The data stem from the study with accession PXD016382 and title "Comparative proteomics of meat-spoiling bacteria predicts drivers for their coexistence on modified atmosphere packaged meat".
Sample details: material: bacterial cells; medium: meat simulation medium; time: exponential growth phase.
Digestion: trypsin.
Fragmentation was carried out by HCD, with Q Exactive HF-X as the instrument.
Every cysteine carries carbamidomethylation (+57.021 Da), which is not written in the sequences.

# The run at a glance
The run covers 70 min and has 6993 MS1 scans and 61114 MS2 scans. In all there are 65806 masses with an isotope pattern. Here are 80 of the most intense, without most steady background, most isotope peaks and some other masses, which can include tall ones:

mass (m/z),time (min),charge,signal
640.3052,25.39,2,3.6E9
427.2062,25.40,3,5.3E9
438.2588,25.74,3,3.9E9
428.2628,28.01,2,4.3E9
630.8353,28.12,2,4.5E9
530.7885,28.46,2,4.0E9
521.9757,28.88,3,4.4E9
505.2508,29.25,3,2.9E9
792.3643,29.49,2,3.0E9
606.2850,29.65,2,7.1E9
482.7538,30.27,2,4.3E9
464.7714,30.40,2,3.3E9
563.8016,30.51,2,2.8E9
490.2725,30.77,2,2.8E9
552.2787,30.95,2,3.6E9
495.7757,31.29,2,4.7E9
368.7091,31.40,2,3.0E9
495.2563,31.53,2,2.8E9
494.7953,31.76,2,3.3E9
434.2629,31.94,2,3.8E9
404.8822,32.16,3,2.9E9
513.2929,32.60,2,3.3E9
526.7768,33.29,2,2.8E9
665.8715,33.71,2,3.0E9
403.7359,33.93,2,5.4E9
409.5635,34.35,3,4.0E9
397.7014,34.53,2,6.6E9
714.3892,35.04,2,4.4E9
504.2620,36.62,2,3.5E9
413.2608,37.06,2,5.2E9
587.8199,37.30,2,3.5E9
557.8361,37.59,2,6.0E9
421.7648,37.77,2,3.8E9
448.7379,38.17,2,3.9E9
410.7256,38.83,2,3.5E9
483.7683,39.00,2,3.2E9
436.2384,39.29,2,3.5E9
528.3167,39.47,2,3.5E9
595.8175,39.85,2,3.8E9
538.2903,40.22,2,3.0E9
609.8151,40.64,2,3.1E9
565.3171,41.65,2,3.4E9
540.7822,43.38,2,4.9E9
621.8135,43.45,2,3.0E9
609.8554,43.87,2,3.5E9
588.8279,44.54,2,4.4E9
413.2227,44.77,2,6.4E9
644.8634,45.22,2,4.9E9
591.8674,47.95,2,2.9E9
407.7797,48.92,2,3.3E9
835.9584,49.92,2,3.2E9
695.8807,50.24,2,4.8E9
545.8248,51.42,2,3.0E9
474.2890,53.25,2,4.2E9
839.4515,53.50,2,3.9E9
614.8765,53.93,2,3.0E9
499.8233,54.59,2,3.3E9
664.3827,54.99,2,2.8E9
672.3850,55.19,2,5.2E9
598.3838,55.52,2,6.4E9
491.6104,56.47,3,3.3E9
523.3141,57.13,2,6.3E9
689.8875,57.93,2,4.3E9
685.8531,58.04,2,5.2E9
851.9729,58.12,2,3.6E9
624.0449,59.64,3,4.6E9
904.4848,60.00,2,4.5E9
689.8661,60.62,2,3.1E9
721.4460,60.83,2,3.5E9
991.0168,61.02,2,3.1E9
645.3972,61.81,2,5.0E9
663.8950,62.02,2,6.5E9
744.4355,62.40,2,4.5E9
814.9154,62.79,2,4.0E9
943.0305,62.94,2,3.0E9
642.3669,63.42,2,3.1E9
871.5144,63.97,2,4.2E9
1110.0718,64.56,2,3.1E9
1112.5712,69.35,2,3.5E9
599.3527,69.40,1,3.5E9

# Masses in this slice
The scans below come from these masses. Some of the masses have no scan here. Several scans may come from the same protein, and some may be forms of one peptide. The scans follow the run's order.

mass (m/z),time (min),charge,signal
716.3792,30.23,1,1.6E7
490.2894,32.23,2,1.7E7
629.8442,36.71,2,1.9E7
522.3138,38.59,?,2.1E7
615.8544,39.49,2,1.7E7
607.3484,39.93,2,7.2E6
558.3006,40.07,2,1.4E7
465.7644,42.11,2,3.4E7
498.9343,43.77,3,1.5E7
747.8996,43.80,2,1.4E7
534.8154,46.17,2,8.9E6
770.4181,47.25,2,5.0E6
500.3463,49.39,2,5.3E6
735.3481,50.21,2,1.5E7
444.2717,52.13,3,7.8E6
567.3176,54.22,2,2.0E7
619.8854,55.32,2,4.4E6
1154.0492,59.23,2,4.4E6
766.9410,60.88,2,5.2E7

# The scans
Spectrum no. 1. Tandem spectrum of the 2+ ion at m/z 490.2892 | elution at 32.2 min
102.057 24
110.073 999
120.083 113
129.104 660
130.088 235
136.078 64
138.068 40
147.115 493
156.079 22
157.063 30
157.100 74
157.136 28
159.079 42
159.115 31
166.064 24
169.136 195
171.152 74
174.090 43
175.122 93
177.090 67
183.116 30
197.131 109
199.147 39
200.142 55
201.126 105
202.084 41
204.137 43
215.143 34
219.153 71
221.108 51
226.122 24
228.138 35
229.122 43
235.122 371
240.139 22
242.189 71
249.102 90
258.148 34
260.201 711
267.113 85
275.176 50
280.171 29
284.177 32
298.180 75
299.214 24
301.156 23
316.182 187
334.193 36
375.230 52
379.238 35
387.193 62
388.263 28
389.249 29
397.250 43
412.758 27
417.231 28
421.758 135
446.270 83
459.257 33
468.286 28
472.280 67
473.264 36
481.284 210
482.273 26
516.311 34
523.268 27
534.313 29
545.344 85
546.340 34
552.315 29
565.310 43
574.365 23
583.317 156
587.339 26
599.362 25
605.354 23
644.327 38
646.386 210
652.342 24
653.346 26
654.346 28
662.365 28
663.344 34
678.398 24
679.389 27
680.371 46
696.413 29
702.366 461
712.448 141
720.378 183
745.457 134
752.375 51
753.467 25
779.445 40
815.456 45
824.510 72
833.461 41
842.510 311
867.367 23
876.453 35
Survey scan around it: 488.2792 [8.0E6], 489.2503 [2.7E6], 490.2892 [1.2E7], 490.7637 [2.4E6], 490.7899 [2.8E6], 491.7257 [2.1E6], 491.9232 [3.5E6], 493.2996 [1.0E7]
Matched peaks:
110.073: immonium H
129.104: y1-H2O
130.088: y1-NH3
147.115: y1
169.136: internal PV-CO
183.116: internal VT-H2O
197.131: internal PV
201.126: internal VT
229.122: internal DL
235.122: b2
242.189: y2-H2O
260.201: y2
280.171: internal PVT-H2O
298.180: internal PVT
316.182: b3-H2O
334.193: b3
375.230: y3
387.193: internal TVAD
397.250: internal PVTV
412.758: y8-H2O++
417.231: b8++
421.758: y8++
446.270: y4
468.286: internal PVTVA
481.284: p-H2O++
534.313: b5
583.317: internal PVTVAD
587.339: b6-H2O
605.354: b6
646.386: y6
702.366: b7-H2O
720.378: b7
745.457: y7
815.456: b8-H2O
833.461: b8
842.510: y8
Candidate: HPVTVADLK (0.99)
From: Formate--tetrahydrofolate ligase (fhs, A0A7Z8CX79)

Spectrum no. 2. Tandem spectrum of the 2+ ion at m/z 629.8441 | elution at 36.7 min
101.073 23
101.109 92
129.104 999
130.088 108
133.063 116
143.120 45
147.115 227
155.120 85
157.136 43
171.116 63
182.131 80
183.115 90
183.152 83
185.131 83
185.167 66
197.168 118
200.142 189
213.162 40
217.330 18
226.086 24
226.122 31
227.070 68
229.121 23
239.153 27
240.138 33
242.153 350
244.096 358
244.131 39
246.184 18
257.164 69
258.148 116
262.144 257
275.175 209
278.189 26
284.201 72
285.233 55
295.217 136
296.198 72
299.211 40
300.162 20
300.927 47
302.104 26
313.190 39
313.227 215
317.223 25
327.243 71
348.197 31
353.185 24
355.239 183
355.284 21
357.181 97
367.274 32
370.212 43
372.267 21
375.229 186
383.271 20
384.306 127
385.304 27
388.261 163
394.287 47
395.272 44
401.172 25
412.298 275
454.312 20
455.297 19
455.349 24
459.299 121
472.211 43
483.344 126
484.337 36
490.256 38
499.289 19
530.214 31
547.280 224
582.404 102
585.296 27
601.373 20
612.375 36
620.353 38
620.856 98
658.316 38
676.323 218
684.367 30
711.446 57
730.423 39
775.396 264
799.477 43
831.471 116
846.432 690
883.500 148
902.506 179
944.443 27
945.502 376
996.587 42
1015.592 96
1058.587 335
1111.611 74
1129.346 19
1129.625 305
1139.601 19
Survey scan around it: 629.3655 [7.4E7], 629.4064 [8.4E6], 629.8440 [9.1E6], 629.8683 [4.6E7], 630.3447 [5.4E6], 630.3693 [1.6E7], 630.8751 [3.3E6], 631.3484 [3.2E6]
Matched peaks:
101.073: immonium Q
101.109: immonium K
129.104: y1-H2O
130.088: y1-NH3
147.115: y1
226.086: b2-H2O
227.070: b2-NH3
244.096: b2
246.184: y2
299.211: y3-H2O
317.223: y3
357.181: b3
388.261: y4
601.373: y6
658.316: b6
730.423: y7
831.471: y8
902.506: y9
1015.592: y10
Candidate: DQLATENVAAVK (0.99)
From: Formate--tetrahydrofolate ligase (fhs, A0A7Z8CX79)
Likely co-fragmented peptide: KALVAVEGDIDK [z=2] - b2 200.142, y2 262.144, b3 313.227, y3 375.229, b4 412.298, y4 490.256, y5 547.280, b6 582.404, y6 676.323, b7 711.446, y7 775.396, y8 846.432, b9 883.500, y9 945.502, b10 996.587, y10 1058.587, b11 1111.611, y11 1129.625

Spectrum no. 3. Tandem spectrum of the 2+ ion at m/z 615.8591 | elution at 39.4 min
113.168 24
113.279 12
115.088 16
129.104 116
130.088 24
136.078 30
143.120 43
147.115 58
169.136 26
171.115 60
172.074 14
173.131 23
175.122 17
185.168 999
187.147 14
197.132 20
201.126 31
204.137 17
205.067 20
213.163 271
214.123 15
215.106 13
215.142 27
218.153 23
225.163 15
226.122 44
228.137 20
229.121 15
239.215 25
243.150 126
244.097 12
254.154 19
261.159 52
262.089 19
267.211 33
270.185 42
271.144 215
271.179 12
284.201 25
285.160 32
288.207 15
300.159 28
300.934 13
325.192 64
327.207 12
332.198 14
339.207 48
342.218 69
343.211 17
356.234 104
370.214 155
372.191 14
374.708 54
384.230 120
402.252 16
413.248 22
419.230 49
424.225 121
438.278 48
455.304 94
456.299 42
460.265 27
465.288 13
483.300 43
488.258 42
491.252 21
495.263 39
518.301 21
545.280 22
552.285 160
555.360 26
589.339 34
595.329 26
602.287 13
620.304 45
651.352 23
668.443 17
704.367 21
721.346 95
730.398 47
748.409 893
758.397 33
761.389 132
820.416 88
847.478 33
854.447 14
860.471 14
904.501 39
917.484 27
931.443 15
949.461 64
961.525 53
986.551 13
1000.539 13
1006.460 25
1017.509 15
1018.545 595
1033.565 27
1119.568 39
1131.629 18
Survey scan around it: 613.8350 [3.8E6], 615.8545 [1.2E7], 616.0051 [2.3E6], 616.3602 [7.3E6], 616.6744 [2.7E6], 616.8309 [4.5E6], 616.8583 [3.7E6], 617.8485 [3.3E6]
Matched peaks:
129.104: y1-H2O
130.088: y1-NH3
136.078: immonium Y
143.120: internal IG-CO
147.115: y1
169.136: internal VP-CO
171.115: internal IG
172.074: internal GGG
185.168: a2
197.132: internal VP
204.137: y2
213.163: b2
214.123: internal GGV
228.137: internal IGG
243.150: y3-H2O
254.154: internal GVP
261.159: y3
270.185: b3
271.144: internal GGGV
285.160: internal IGGG
325.192: internal PVGA
327.207: b4
356.234: a5
374.708: y8++
384.230: b5
424.225: y4
455.304: a6
465.288: b6-H2O
483.300: b6
488.258: internal PVGAY
495.263: y5
545.280: internal PVGAYG
552.285: y6
651.352: y7
748.409: y8
847.478: y9
904.501: y10
961.525: y11
1018.545: y12
1131.629: y13
Candidate: VIGGGVPVGAYGGK (0.90)
From: Glutamate-1-semialdehyde 2,1-aminomutase (hemL, A0A7Z8CYI1)
Likely co-fragmented peptide: VDKIVINM[Oxidation]GVGDAVSNAK [z=3] - b2 215.106, y2 218.153, y3 332.198, y4 419.230, y5 518.301, b5 555.360, y6 589.339, b6 668.443, y7 704.367, y8 761.389, y10 917.484, b9 986.551

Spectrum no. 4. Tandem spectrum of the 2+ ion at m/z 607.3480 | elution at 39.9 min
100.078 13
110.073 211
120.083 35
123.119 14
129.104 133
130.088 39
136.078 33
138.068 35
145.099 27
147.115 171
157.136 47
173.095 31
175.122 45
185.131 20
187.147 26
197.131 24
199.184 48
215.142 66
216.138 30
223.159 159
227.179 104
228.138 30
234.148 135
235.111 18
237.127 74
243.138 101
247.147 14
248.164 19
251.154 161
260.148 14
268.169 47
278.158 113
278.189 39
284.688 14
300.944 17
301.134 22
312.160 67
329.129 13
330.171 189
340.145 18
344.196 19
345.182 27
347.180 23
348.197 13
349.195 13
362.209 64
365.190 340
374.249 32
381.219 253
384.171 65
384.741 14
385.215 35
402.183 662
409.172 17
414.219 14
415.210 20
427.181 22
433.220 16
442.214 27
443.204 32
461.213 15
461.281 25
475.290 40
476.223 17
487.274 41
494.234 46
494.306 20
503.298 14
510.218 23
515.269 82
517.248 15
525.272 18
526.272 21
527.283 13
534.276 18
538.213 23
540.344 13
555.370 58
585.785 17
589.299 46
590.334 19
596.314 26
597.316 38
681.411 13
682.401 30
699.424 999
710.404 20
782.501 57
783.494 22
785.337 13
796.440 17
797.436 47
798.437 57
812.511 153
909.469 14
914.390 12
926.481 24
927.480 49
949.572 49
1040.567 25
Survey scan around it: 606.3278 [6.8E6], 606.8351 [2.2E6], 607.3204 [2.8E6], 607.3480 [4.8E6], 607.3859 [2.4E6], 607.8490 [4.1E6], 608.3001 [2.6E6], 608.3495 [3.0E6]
Matched peaks:
110.073: immonium H
136.078: immonium Y
175.122: y1
237.127: a2
384.171: b3-H2O
402.183: b3
414.219: internal YHI
475.290: y8++
487.274: a4
503.298: y4
515.269: b4
681.411: y6-H2O
682.401: y6-NH3
699.424: y6
812.511: y7
949.572: y8
Candidate: TYHIPVTINR (0.99)
From: Glutamate-1-semialdehyde 2,1-aminomutase (hemL, A0A7Z8CYI1)

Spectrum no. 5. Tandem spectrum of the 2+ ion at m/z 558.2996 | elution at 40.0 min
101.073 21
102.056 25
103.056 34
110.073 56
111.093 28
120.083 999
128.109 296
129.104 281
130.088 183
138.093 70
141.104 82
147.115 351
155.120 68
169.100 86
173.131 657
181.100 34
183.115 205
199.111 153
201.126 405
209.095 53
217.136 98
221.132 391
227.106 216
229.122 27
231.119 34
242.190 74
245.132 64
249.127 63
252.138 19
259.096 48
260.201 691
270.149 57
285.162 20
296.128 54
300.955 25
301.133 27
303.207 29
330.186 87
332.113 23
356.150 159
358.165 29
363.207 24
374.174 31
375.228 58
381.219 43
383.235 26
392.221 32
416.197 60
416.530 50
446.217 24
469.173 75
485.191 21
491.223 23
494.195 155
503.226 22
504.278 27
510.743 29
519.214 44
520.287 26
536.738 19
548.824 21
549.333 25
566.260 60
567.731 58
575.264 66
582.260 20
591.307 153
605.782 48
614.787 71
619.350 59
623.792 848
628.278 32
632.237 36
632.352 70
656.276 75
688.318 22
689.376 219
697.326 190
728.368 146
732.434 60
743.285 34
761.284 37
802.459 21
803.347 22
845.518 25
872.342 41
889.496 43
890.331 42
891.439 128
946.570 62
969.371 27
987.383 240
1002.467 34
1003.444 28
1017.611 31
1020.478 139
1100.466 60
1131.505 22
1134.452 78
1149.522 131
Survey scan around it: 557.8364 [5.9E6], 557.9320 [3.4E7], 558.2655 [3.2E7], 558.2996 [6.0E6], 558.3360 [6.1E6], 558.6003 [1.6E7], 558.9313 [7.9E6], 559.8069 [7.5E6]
Matched peaks:
102.056: a1
129.104: y1-H2O
130.088: y1-NH3
147.115: y1
199.111: a2
209.095: b2-H2O
227.106: b2
296.128: b3-H2O
303.207: y3
632.352: y6
689.376: y7
802.459: y8
889.496: y9
Candidate: EPSLGPTMGVK (0.90)
From: Formate--tetrahydrofolate ligase (fhs, A0A7Z8CX79)

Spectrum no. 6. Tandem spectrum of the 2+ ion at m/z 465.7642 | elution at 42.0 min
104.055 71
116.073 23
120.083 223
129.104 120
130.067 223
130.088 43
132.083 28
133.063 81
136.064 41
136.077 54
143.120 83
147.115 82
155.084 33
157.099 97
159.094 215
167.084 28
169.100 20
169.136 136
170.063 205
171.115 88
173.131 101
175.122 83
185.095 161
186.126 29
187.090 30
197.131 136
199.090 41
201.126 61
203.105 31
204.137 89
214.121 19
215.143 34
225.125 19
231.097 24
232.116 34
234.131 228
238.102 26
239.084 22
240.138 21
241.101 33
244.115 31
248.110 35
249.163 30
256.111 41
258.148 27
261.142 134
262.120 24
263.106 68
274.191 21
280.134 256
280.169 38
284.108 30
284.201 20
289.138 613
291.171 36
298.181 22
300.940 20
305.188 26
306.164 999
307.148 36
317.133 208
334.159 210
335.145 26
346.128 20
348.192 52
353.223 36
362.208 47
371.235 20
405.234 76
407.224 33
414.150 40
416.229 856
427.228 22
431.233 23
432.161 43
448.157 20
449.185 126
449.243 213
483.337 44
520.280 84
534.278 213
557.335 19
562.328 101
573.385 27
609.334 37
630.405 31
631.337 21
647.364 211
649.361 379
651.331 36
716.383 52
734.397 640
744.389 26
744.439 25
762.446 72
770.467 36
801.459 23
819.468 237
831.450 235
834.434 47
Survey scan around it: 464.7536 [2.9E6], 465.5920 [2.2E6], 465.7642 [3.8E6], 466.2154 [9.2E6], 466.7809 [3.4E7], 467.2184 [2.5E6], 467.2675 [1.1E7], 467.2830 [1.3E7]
Matched peaks:
104.055: immonium M
169.136: a2
175.122: y1
197.131: b2
274.191: y2
280.169: internal PSI-H2O
298.181: internal PSI
405.234: y3
407.224: y7-H2O++
416.229: y7++
427.228: internal PSIE
534.278: y4
647.364: y5
716.383: y6-H2O
734.397: y6
831.450: y7
Candidate: VPSIEMVR (0.99)
From: Glutamate-1-semialdehyde 2,1-aminomutase (hemL, A0A7Z8CYI1)

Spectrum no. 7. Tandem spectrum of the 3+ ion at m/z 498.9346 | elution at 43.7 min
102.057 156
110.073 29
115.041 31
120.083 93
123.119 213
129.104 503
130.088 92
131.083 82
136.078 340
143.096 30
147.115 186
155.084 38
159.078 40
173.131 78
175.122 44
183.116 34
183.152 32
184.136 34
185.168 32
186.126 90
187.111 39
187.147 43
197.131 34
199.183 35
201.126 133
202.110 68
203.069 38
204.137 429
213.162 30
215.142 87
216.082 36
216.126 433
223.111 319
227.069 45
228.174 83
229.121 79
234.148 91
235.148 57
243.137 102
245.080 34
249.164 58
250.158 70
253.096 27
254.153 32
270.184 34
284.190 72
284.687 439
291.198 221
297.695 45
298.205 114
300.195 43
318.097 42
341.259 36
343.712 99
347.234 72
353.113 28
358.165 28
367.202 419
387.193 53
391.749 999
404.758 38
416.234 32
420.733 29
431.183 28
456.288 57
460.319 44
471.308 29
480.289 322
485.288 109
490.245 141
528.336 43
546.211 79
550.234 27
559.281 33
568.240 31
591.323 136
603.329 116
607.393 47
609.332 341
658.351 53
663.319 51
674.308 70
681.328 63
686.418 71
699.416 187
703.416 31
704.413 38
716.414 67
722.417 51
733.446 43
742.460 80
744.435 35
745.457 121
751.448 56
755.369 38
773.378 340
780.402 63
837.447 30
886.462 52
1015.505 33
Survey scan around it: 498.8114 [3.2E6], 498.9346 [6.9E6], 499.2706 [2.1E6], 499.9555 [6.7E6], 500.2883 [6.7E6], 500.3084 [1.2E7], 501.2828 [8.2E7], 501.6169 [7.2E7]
Matched peaks:
102.057: immonium E
129.104: y1-H2O
130.088: y1-NH3
136.078: immonium Y
147.115: y1
186.126: y2-H2O
187.111: y2-NH3
204.137: y2
228.174: b2
318.097: internal DSD
341.259: b3
358.165: internal DLE
367.202: y3
387.193: b7++
431.183: internal LDSD
456.288: b4
480.289: y4
591.323: y5-H2O
609.332: y5
658.351: b6
704.413: y6-H2O
722.417: y6
755.369: b7-H2O
773.378: b7
837.447: y7
886.462: b8
1015.505: b9
Candidate: VKLDSDDLELYGK (0.99)
From: Formate--tetrahydrofolate ligase (fhs, A0A7Z8CX79)

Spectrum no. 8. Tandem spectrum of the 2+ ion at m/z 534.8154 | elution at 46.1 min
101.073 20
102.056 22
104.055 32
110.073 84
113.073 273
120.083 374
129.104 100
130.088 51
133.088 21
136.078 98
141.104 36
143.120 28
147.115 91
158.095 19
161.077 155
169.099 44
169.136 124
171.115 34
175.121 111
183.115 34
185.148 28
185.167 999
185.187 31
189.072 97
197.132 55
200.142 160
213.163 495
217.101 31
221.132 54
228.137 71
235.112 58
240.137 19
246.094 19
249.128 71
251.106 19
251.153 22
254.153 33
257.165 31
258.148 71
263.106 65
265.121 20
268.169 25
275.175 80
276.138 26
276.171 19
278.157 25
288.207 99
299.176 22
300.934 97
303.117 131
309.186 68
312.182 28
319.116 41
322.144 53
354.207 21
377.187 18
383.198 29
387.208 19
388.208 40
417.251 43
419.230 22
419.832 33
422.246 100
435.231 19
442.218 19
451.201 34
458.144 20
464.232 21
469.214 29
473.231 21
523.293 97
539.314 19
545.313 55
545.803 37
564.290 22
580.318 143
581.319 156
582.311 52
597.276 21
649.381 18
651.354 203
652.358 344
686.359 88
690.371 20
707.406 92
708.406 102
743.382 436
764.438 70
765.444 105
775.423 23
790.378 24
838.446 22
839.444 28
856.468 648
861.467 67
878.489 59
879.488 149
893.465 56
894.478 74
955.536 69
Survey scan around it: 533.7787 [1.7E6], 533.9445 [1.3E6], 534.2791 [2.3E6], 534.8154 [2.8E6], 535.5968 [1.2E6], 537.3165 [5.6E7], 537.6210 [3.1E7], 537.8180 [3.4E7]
Matched peaks:
101.073: immonium Q
120.083: immonium F
129.104: y1-H2O
130.088: y1-NH3
136.078: immonium Y
143.120: internal IG-CO
147.115: y1
171.115: internal IG
185.167: a2
213.163: b2
221.132: internal TF-CO
249.128: internal TF
257.165: y2-H2O
258.148: y2-NH3
265.121: internal YT
275.175: y2
276.138: internal FQ
322.144: internal GYT
377.187: internal TFQ
422.246: y3
435.231: internal IGYT
469.214: internal GYTF
523.293: y4
686.359: y5
743.382: y6
839.444: y7-NH3
856.468: y7
955.536: y8
Candidate: IVIGYTFQK (0.99)
From: Formate--tetrahydrofolate ligase (fhs, A0A7Z8CX79)
Likely co-fragmented peptide: GMNLAYELR [z=2] - y1 175.121, b2 189.072, y2 288.207, b3 303.117, y3 417.251, y4 580.318, y5 651.354, y6 764.438, y7 878.489

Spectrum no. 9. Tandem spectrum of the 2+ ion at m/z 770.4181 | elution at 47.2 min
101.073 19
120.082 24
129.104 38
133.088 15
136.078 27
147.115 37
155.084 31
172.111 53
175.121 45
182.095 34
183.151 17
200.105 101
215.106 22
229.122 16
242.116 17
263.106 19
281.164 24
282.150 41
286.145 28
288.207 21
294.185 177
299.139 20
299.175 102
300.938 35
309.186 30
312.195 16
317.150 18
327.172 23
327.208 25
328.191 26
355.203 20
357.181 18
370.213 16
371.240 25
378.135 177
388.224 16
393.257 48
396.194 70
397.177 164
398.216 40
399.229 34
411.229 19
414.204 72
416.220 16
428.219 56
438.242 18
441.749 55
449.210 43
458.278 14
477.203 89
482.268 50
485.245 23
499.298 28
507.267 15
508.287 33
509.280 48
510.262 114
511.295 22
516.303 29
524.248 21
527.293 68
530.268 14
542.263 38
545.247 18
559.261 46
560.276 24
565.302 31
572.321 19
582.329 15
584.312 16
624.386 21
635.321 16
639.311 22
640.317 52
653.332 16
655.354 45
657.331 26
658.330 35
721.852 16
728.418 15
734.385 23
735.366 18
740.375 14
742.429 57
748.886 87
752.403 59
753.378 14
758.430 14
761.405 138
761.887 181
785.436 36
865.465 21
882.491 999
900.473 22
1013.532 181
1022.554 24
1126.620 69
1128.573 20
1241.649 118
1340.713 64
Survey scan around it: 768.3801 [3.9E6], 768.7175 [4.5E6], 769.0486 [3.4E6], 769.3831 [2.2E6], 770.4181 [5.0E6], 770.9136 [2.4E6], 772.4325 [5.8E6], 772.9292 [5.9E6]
Matched peaks:
101.073: a1
155.084: internal PG
172.111: a2
175.121: y1
182.095: b2-H2O
200.105: b2
215.106: internal VD
229.122: internal DL
281.164: b3-H2O
282.150: b3-NH3
286.145: internal AVD
299.139: internal NSP
299.175: b3
328.191: internal VDL
371.240: y3
396.194: b4-H2O
397.177: b4-NH3
399.229: internal AVDL
414.204: b4
441.749: y9++
458.278: y4
507.267: y10++
509.280: b5-H2O
510.262: b5-NH3
527.293: b5
572.321: y5
640.317: b6-H2O
658.330: b6
728.418: y7
761.405: p-H2O++
785.436: y8
865.465: y9-NH3
882.491: y9
1013.532: y10
1126.620: y11
1241.649: y12
1340.713: y13
Candidate: QAVDLMPGGVNSPVR (0.90)
From: Glutamate-1-semialdehyde 2,1-aminomutase (hemL, A0A7Z8CYI1)

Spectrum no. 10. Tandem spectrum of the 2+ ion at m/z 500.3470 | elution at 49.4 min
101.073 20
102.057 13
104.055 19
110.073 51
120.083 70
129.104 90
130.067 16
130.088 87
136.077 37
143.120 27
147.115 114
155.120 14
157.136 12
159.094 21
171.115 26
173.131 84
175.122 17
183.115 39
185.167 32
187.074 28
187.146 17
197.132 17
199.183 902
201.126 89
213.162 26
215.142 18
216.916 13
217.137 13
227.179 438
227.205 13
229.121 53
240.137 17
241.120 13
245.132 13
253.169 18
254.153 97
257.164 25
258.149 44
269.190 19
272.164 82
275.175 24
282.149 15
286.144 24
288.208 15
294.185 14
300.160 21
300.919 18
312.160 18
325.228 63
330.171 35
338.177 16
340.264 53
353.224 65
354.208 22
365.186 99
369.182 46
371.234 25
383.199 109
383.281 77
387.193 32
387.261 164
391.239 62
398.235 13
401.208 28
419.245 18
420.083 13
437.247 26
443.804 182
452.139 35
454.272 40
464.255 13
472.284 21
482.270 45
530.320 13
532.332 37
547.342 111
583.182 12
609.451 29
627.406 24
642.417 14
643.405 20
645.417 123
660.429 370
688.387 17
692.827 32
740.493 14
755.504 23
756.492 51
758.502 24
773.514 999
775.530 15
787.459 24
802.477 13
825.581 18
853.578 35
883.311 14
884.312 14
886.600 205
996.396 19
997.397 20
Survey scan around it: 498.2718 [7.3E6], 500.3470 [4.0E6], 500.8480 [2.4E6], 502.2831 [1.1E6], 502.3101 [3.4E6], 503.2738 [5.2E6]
Matched peaks:
120.083: immonium F
129.104: y1-H2O
130.088: y1-NH3
147.115: y1
199.183: a2
217.137: internal PF-CO
227.179: b2
245.132: internal PF
294.185: y2
340.264: b3
383.281: internal LIR
387.261: y6++
391.239: y3
443.804: y7++
530.320: y4-NH3
547.342: y4
609.451: b5
643.405: y5-NH3
660.429: y5
756.492: y6-NH3
773.514: y6
825.581: a7
853.578: b7
886.600: y7
Candidate: LLLIRPFK (0.99)
From: ABC transporter permease (MX635_01475, A0AAW8R6K7)

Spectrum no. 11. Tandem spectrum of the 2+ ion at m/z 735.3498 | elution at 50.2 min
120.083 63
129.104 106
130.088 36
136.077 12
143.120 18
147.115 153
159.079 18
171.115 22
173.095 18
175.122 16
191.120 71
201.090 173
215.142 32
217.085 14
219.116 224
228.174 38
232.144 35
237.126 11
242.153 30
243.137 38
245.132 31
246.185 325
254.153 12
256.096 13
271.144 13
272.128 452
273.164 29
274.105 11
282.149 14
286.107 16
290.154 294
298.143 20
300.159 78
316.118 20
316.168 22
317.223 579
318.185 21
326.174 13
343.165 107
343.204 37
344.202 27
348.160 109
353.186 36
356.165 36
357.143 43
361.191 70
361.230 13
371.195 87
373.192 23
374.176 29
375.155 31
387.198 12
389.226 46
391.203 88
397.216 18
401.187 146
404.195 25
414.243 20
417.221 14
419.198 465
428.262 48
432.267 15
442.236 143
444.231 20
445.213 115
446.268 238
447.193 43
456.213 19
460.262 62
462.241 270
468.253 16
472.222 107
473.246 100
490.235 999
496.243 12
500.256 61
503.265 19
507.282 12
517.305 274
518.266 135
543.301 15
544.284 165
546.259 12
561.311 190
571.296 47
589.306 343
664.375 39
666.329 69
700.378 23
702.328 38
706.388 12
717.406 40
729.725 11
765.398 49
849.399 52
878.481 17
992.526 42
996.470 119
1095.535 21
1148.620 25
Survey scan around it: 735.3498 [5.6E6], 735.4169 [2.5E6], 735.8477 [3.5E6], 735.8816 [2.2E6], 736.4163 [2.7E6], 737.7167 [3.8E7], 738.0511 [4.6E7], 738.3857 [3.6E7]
Matched peaks:
120.083: immonium F
136.077: immonium Y
159.079: b2
175.122: y1
256.096: b3-H2O
274.105: b3
357.143: b4-H2O
375.155: b4
456.213: b5-H2O
702.328: y5
849.399: y6
996.470: y7
1095.535: y8
Candidate: ASDTVFFSNYYR (0.90)
From: Glutamate-1-semialdehyde 2,1-aminomutase (hemL, A0A7Z8CYI1)

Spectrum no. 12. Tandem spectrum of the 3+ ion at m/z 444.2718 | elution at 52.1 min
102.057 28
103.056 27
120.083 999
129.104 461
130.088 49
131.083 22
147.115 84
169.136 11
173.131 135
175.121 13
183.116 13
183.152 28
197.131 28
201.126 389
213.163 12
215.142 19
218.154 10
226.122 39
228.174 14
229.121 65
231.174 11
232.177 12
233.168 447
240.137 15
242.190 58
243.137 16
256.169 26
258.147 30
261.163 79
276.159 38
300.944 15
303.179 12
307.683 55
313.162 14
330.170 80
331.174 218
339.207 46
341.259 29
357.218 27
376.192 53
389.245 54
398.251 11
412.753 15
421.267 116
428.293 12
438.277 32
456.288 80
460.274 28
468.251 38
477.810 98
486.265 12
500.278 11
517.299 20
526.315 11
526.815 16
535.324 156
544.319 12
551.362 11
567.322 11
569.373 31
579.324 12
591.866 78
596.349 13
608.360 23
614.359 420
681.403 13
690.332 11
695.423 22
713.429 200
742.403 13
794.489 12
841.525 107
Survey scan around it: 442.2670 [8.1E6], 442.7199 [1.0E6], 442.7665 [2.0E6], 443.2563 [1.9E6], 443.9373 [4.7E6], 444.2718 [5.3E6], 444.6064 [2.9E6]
Matched peaks:
102.057: immonium E
120.083: immonium F
129.104: y1-H2O
130.088: y1-NH3
147.115: y1
169.136: internal VP-CO
197.131: internal VP
201.126: internal LD-CO
215.142: internal LE-CO
226.122: internal PQ
228.174: internal KV
229.121: internal LD
233.168: a2
242.190: internal IK
243.137: internal LE
258.147: y2-H2O
261.163: b2
276.159: y2
307.683: y5++
339.207: internal PQL
341.259: internal IKV
357.218: y6++
376.192: b3
389.245: y3
398.251: b7-H2O++
412.753: y7-NH3++
421.267: y7++
438.277: internal VPQL
456.288: internal DIKV
468.251: internal PQLE
477.810: y8++
500.278: y4-NH3
526.315: y9-H2O++
526.815: y9-NH3++
535.324: y9++
591.866: y10++
596.349: y5-H2O
614.359: y5
695.423: y6-H2O
713.429: y6
841.525: y7
Candidate: FLDIKVPQLEK as its M+1 isotope (0.99)
From: Formate--tetrahydrofolate ligase (fhs, A0A7Z8CX79)

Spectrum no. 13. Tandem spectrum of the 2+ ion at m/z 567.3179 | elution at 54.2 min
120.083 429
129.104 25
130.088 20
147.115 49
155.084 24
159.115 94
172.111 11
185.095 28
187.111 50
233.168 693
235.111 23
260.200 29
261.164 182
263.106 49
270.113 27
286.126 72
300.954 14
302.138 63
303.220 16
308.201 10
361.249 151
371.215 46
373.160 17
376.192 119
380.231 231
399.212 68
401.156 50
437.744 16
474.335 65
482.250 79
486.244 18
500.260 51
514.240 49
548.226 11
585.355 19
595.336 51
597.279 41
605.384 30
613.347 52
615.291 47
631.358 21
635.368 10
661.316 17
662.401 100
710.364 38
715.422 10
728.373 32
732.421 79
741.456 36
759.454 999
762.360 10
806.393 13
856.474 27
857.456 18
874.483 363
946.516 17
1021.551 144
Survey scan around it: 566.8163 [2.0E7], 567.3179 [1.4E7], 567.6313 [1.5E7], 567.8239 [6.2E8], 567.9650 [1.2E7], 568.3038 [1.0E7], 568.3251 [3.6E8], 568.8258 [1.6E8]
Matched peaks:
120.083: immonium F
129.104: y1-H2O
130.088: y1-NH3
147.115: y1
159.115: a2
187.111: b2
302.138: b3
635.368: y5
732.421: y6
946.516: y8
Candidate: SVDVPPIFMK as its M+1 isotope (0.65)
From: Glutamate-1-semialdehyde 2,1-aminomutase (hemL, A0A7Z8CYI1), if the peptide is right

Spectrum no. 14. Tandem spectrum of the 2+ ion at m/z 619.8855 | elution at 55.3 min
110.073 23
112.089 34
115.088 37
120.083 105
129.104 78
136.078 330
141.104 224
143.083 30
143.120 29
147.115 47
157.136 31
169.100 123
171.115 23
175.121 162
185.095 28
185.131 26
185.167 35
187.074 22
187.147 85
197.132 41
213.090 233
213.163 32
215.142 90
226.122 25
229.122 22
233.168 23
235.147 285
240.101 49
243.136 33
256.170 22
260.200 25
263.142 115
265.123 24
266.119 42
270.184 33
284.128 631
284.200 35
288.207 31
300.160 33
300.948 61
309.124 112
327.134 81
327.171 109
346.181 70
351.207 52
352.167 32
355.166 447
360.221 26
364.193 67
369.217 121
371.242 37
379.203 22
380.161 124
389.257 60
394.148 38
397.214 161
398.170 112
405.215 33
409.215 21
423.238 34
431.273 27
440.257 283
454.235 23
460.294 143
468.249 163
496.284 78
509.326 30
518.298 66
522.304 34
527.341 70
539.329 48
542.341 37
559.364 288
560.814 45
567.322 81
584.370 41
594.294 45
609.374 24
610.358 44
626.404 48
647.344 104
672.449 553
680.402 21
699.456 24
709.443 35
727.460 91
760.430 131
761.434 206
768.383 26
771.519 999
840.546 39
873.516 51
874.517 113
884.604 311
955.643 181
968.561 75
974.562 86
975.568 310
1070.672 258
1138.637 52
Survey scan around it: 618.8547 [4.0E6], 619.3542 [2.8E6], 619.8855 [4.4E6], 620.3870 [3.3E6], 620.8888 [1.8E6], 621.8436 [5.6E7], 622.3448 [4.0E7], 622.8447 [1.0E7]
Matched peaks:
112.089: immonium R-NH3
141.104: a2
143.120: internal VA-CO
157.136: internal AI-CO
169.100: b2
171.115: internal VA
175.121: y1
185.095: internal PD-CO
185.131: internal AI
185.167: internal IV-CO
187.074: internal DA
187.147: internal TI-CO
197.132: internal TI-H2O
213.090: internal PD
213.163: internal IV
215.142: internal TI
266.119: b3-H2O
284.128: b3
284.200: internal AIV
288.207: y2
300.160: internal DAI
327.171: a4
355.166: b4
371.242: y3-H2O
389.257: y3
397.214: internal PDAI
440.257: a5
460.294: y4
468.249: b5
496.284: internal PDAIV
539.329: a6
542.341: y5-NH3
559.364: y5
567.322: b6
584.370: y11++
672.449: y6
680.402: b7
771.519: y7
884.604: y8
955.643: y9
1070.672: y10
Candidate: APDAIVIVATIR (0.99)
From: Formate--tetrahydrofolate ligase (fhs, A0A7Z8CX79)
Likely co-fragmented peptide: VYTLLELTER [z=2] - b2 263.142, b3 364.193, y3 405.215, y4 518.298, y5 647.344, y6 760.430, y7 873.516, y8 974.562

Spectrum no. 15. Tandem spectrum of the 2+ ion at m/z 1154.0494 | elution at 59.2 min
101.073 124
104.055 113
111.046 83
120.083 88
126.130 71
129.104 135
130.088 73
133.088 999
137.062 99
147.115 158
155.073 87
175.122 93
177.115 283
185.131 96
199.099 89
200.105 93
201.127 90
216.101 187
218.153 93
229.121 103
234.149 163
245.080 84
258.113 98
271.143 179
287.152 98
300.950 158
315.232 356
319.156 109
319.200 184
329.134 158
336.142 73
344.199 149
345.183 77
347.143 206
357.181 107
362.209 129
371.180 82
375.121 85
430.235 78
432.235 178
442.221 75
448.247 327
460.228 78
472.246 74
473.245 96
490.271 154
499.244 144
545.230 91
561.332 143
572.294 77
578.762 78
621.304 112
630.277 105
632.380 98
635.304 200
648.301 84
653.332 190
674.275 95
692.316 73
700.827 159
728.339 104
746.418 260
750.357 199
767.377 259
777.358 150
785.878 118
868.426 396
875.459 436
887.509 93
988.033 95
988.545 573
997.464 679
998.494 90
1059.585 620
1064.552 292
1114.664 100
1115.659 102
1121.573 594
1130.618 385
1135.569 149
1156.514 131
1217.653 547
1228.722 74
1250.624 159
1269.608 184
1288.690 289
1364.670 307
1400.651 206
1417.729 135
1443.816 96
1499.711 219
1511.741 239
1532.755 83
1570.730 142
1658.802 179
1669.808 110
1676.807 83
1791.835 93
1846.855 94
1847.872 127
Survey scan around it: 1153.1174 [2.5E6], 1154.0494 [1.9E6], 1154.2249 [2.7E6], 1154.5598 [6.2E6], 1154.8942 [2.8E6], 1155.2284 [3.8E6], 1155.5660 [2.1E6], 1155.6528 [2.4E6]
Matched peaks:
101.073: a2
104.055: immonium M
120.083: immonium F
129.104: y1-H2O
130.088: y1-NH3
147.115: y1
216.101: b3
234.149: y2
329.134: b4-H2O
336.142: internal GMF
344.199: y3-H2O
345.183: y3-NH3
347.143: b4
362.209: y3
432.235: a5
442.221: b5-H2O
460.228: b5
473.245: y4-NH3
490.271: y4
499.244: b6-H2O
630.277: b7-H2O
648.301: b7
653.332: y5
750.357: y6-NH3
767.377: y6
777.358: b8-H2O
868.426: y7
1064.552: y9
1121.573: y10
1250.624: y11
1364.670: y12
1511.741: y13
1658.802: y14
1846.855: y16
1847.872: y16 M+1
Candidate: AGSMIGMFFNEGPVTNYQQSK as its M+1 isotope (0.99)
From: Glutamate-1-semialdehyde 2,1-aminomutase (hemL, A0A7Z8CYI1)

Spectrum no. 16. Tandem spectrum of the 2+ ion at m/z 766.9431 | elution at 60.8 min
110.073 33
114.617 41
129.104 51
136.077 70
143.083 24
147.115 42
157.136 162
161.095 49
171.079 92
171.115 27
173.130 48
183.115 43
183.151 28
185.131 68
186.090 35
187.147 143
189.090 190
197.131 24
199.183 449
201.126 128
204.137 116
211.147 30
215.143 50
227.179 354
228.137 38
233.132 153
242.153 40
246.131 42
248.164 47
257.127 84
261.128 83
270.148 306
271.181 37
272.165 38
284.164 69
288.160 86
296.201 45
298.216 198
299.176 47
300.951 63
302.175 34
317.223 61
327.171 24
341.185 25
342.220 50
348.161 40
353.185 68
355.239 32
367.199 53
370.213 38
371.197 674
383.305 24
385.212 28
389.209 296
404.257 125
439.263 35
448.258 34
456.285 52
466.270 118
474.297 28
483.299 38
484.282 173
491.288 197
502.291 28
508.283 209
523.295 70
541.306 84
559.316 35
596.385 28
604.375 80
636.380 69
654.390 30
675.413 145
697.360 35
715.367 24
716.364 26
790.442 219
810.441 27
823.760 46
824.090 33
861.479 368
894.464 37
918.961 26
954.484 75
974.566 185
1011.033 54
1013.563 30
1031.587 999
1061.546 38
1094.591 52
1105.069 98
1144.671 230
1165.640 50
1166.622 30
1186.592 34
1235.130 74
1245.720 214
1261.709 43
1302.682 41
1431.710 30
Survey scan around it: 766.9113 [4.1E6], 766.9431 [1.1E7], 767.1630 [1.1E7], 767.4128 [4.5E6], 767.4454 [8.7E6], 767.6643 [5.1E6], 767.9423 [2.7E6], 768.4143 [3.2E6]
Matched peaks:
129.104: y1-H2O
147.115: y1
157.136: internal LA-CO
161.095: a2
171.079: b2-H2O
171.115: internal IG
173.130: internal TV-CO
183.115: internal TV-H2O
185.131: internal LA
187.147: internal TI-CO
189.090: b2
197.131: internal TI-H2O
201.126: internal TV
204.137: y2
215.143: internal TI
242.153: internal GLA
270.148: b3-H2O
272.165: internal TIG
284.164: internal TVT-H2O
288.160: b3
302.175: internal TVT
317.223: y3
355.239: internal IGLA
371.197: b4-H2O
389.209: b4
404.257: y4
474.297: a5
484.282: b5-H2O
491.288: y5
502.291: b5
541.306: b6-H2O
559.316: b6
604.375: y6
654.390: b7-H2O
675.413: y7
790.442: y8
861.479: y9
974.566: y10
1031.587: y11
1144.671: y12
1245.720: y13
Candidate: STVTIGLADALSSLGK (0.99)
From: Formate--tetrahydrofolate ligase (fhs, A0A7Z8CX79)

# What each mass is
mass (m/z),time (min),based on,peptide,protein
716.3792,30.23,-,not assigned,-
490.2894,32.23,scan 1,HPVTVADLK,fhs
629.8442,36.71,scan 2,DQLATENVAAVK,fhs
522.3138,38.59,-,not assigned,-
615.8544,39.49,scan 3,VIGGGVPVGAYGGK,hemL
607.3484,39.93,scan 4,TYHIPVTINR,hemL
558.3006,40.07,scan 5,EPSLGPTMGVK,fhs
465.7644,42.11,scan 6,VPSIEMVR,hemL
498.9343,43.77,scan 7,VKLDSDDLELYGK,fhs
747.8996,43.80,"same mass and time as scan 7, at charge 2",VKLDSDDLELYGK,fhs
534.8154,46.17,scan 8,IVIGYTFQK,fhs
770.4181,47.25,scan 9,QAVDLMPGGVNSPVR,hemL
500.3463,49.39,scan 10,LLLIRPFK,ABC transporter permease (A0AAW8R6K7)
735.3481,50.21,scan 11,ASDTVFFSNYYR,hemL
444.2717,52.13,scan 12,FLDIKVPQLEK as its M+1 isotope,fhs
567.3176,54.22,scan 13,SVDVPPIFMK as its M+1 isotope (uncertain),"hemL, if the peptide is right"
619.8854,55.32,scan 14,APDAIVIVATIR,fhs
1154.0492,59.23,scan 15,AGSMIGMFFNEGPVTNYQQSK as its M+1 isotope,hemL
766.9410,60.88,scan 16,STVTIGLADALSSLGK,fhs

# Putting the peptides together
- Scans 1, 2, 5, 7, 8, 12, 14 and 16: 8 peptides of Formate--tetrahydrofolate ligase (fhs, A0A7Z8CX79). These scans cover residues 24-36, 73-88, 96-106, 223-240, 311-333 and 344-355 of its 558 residues.
- Scans 3, 4, 6, 9, 11 and 15: 6 peptides of Glutamate-1-semialdehyde 2,1-aminomutase (hemL, A0A7Z8CYI1). These scans cover residues 13-27, 106-113, 269-282 and 343-385 of its 431 residues. Scan 13 may belong here too.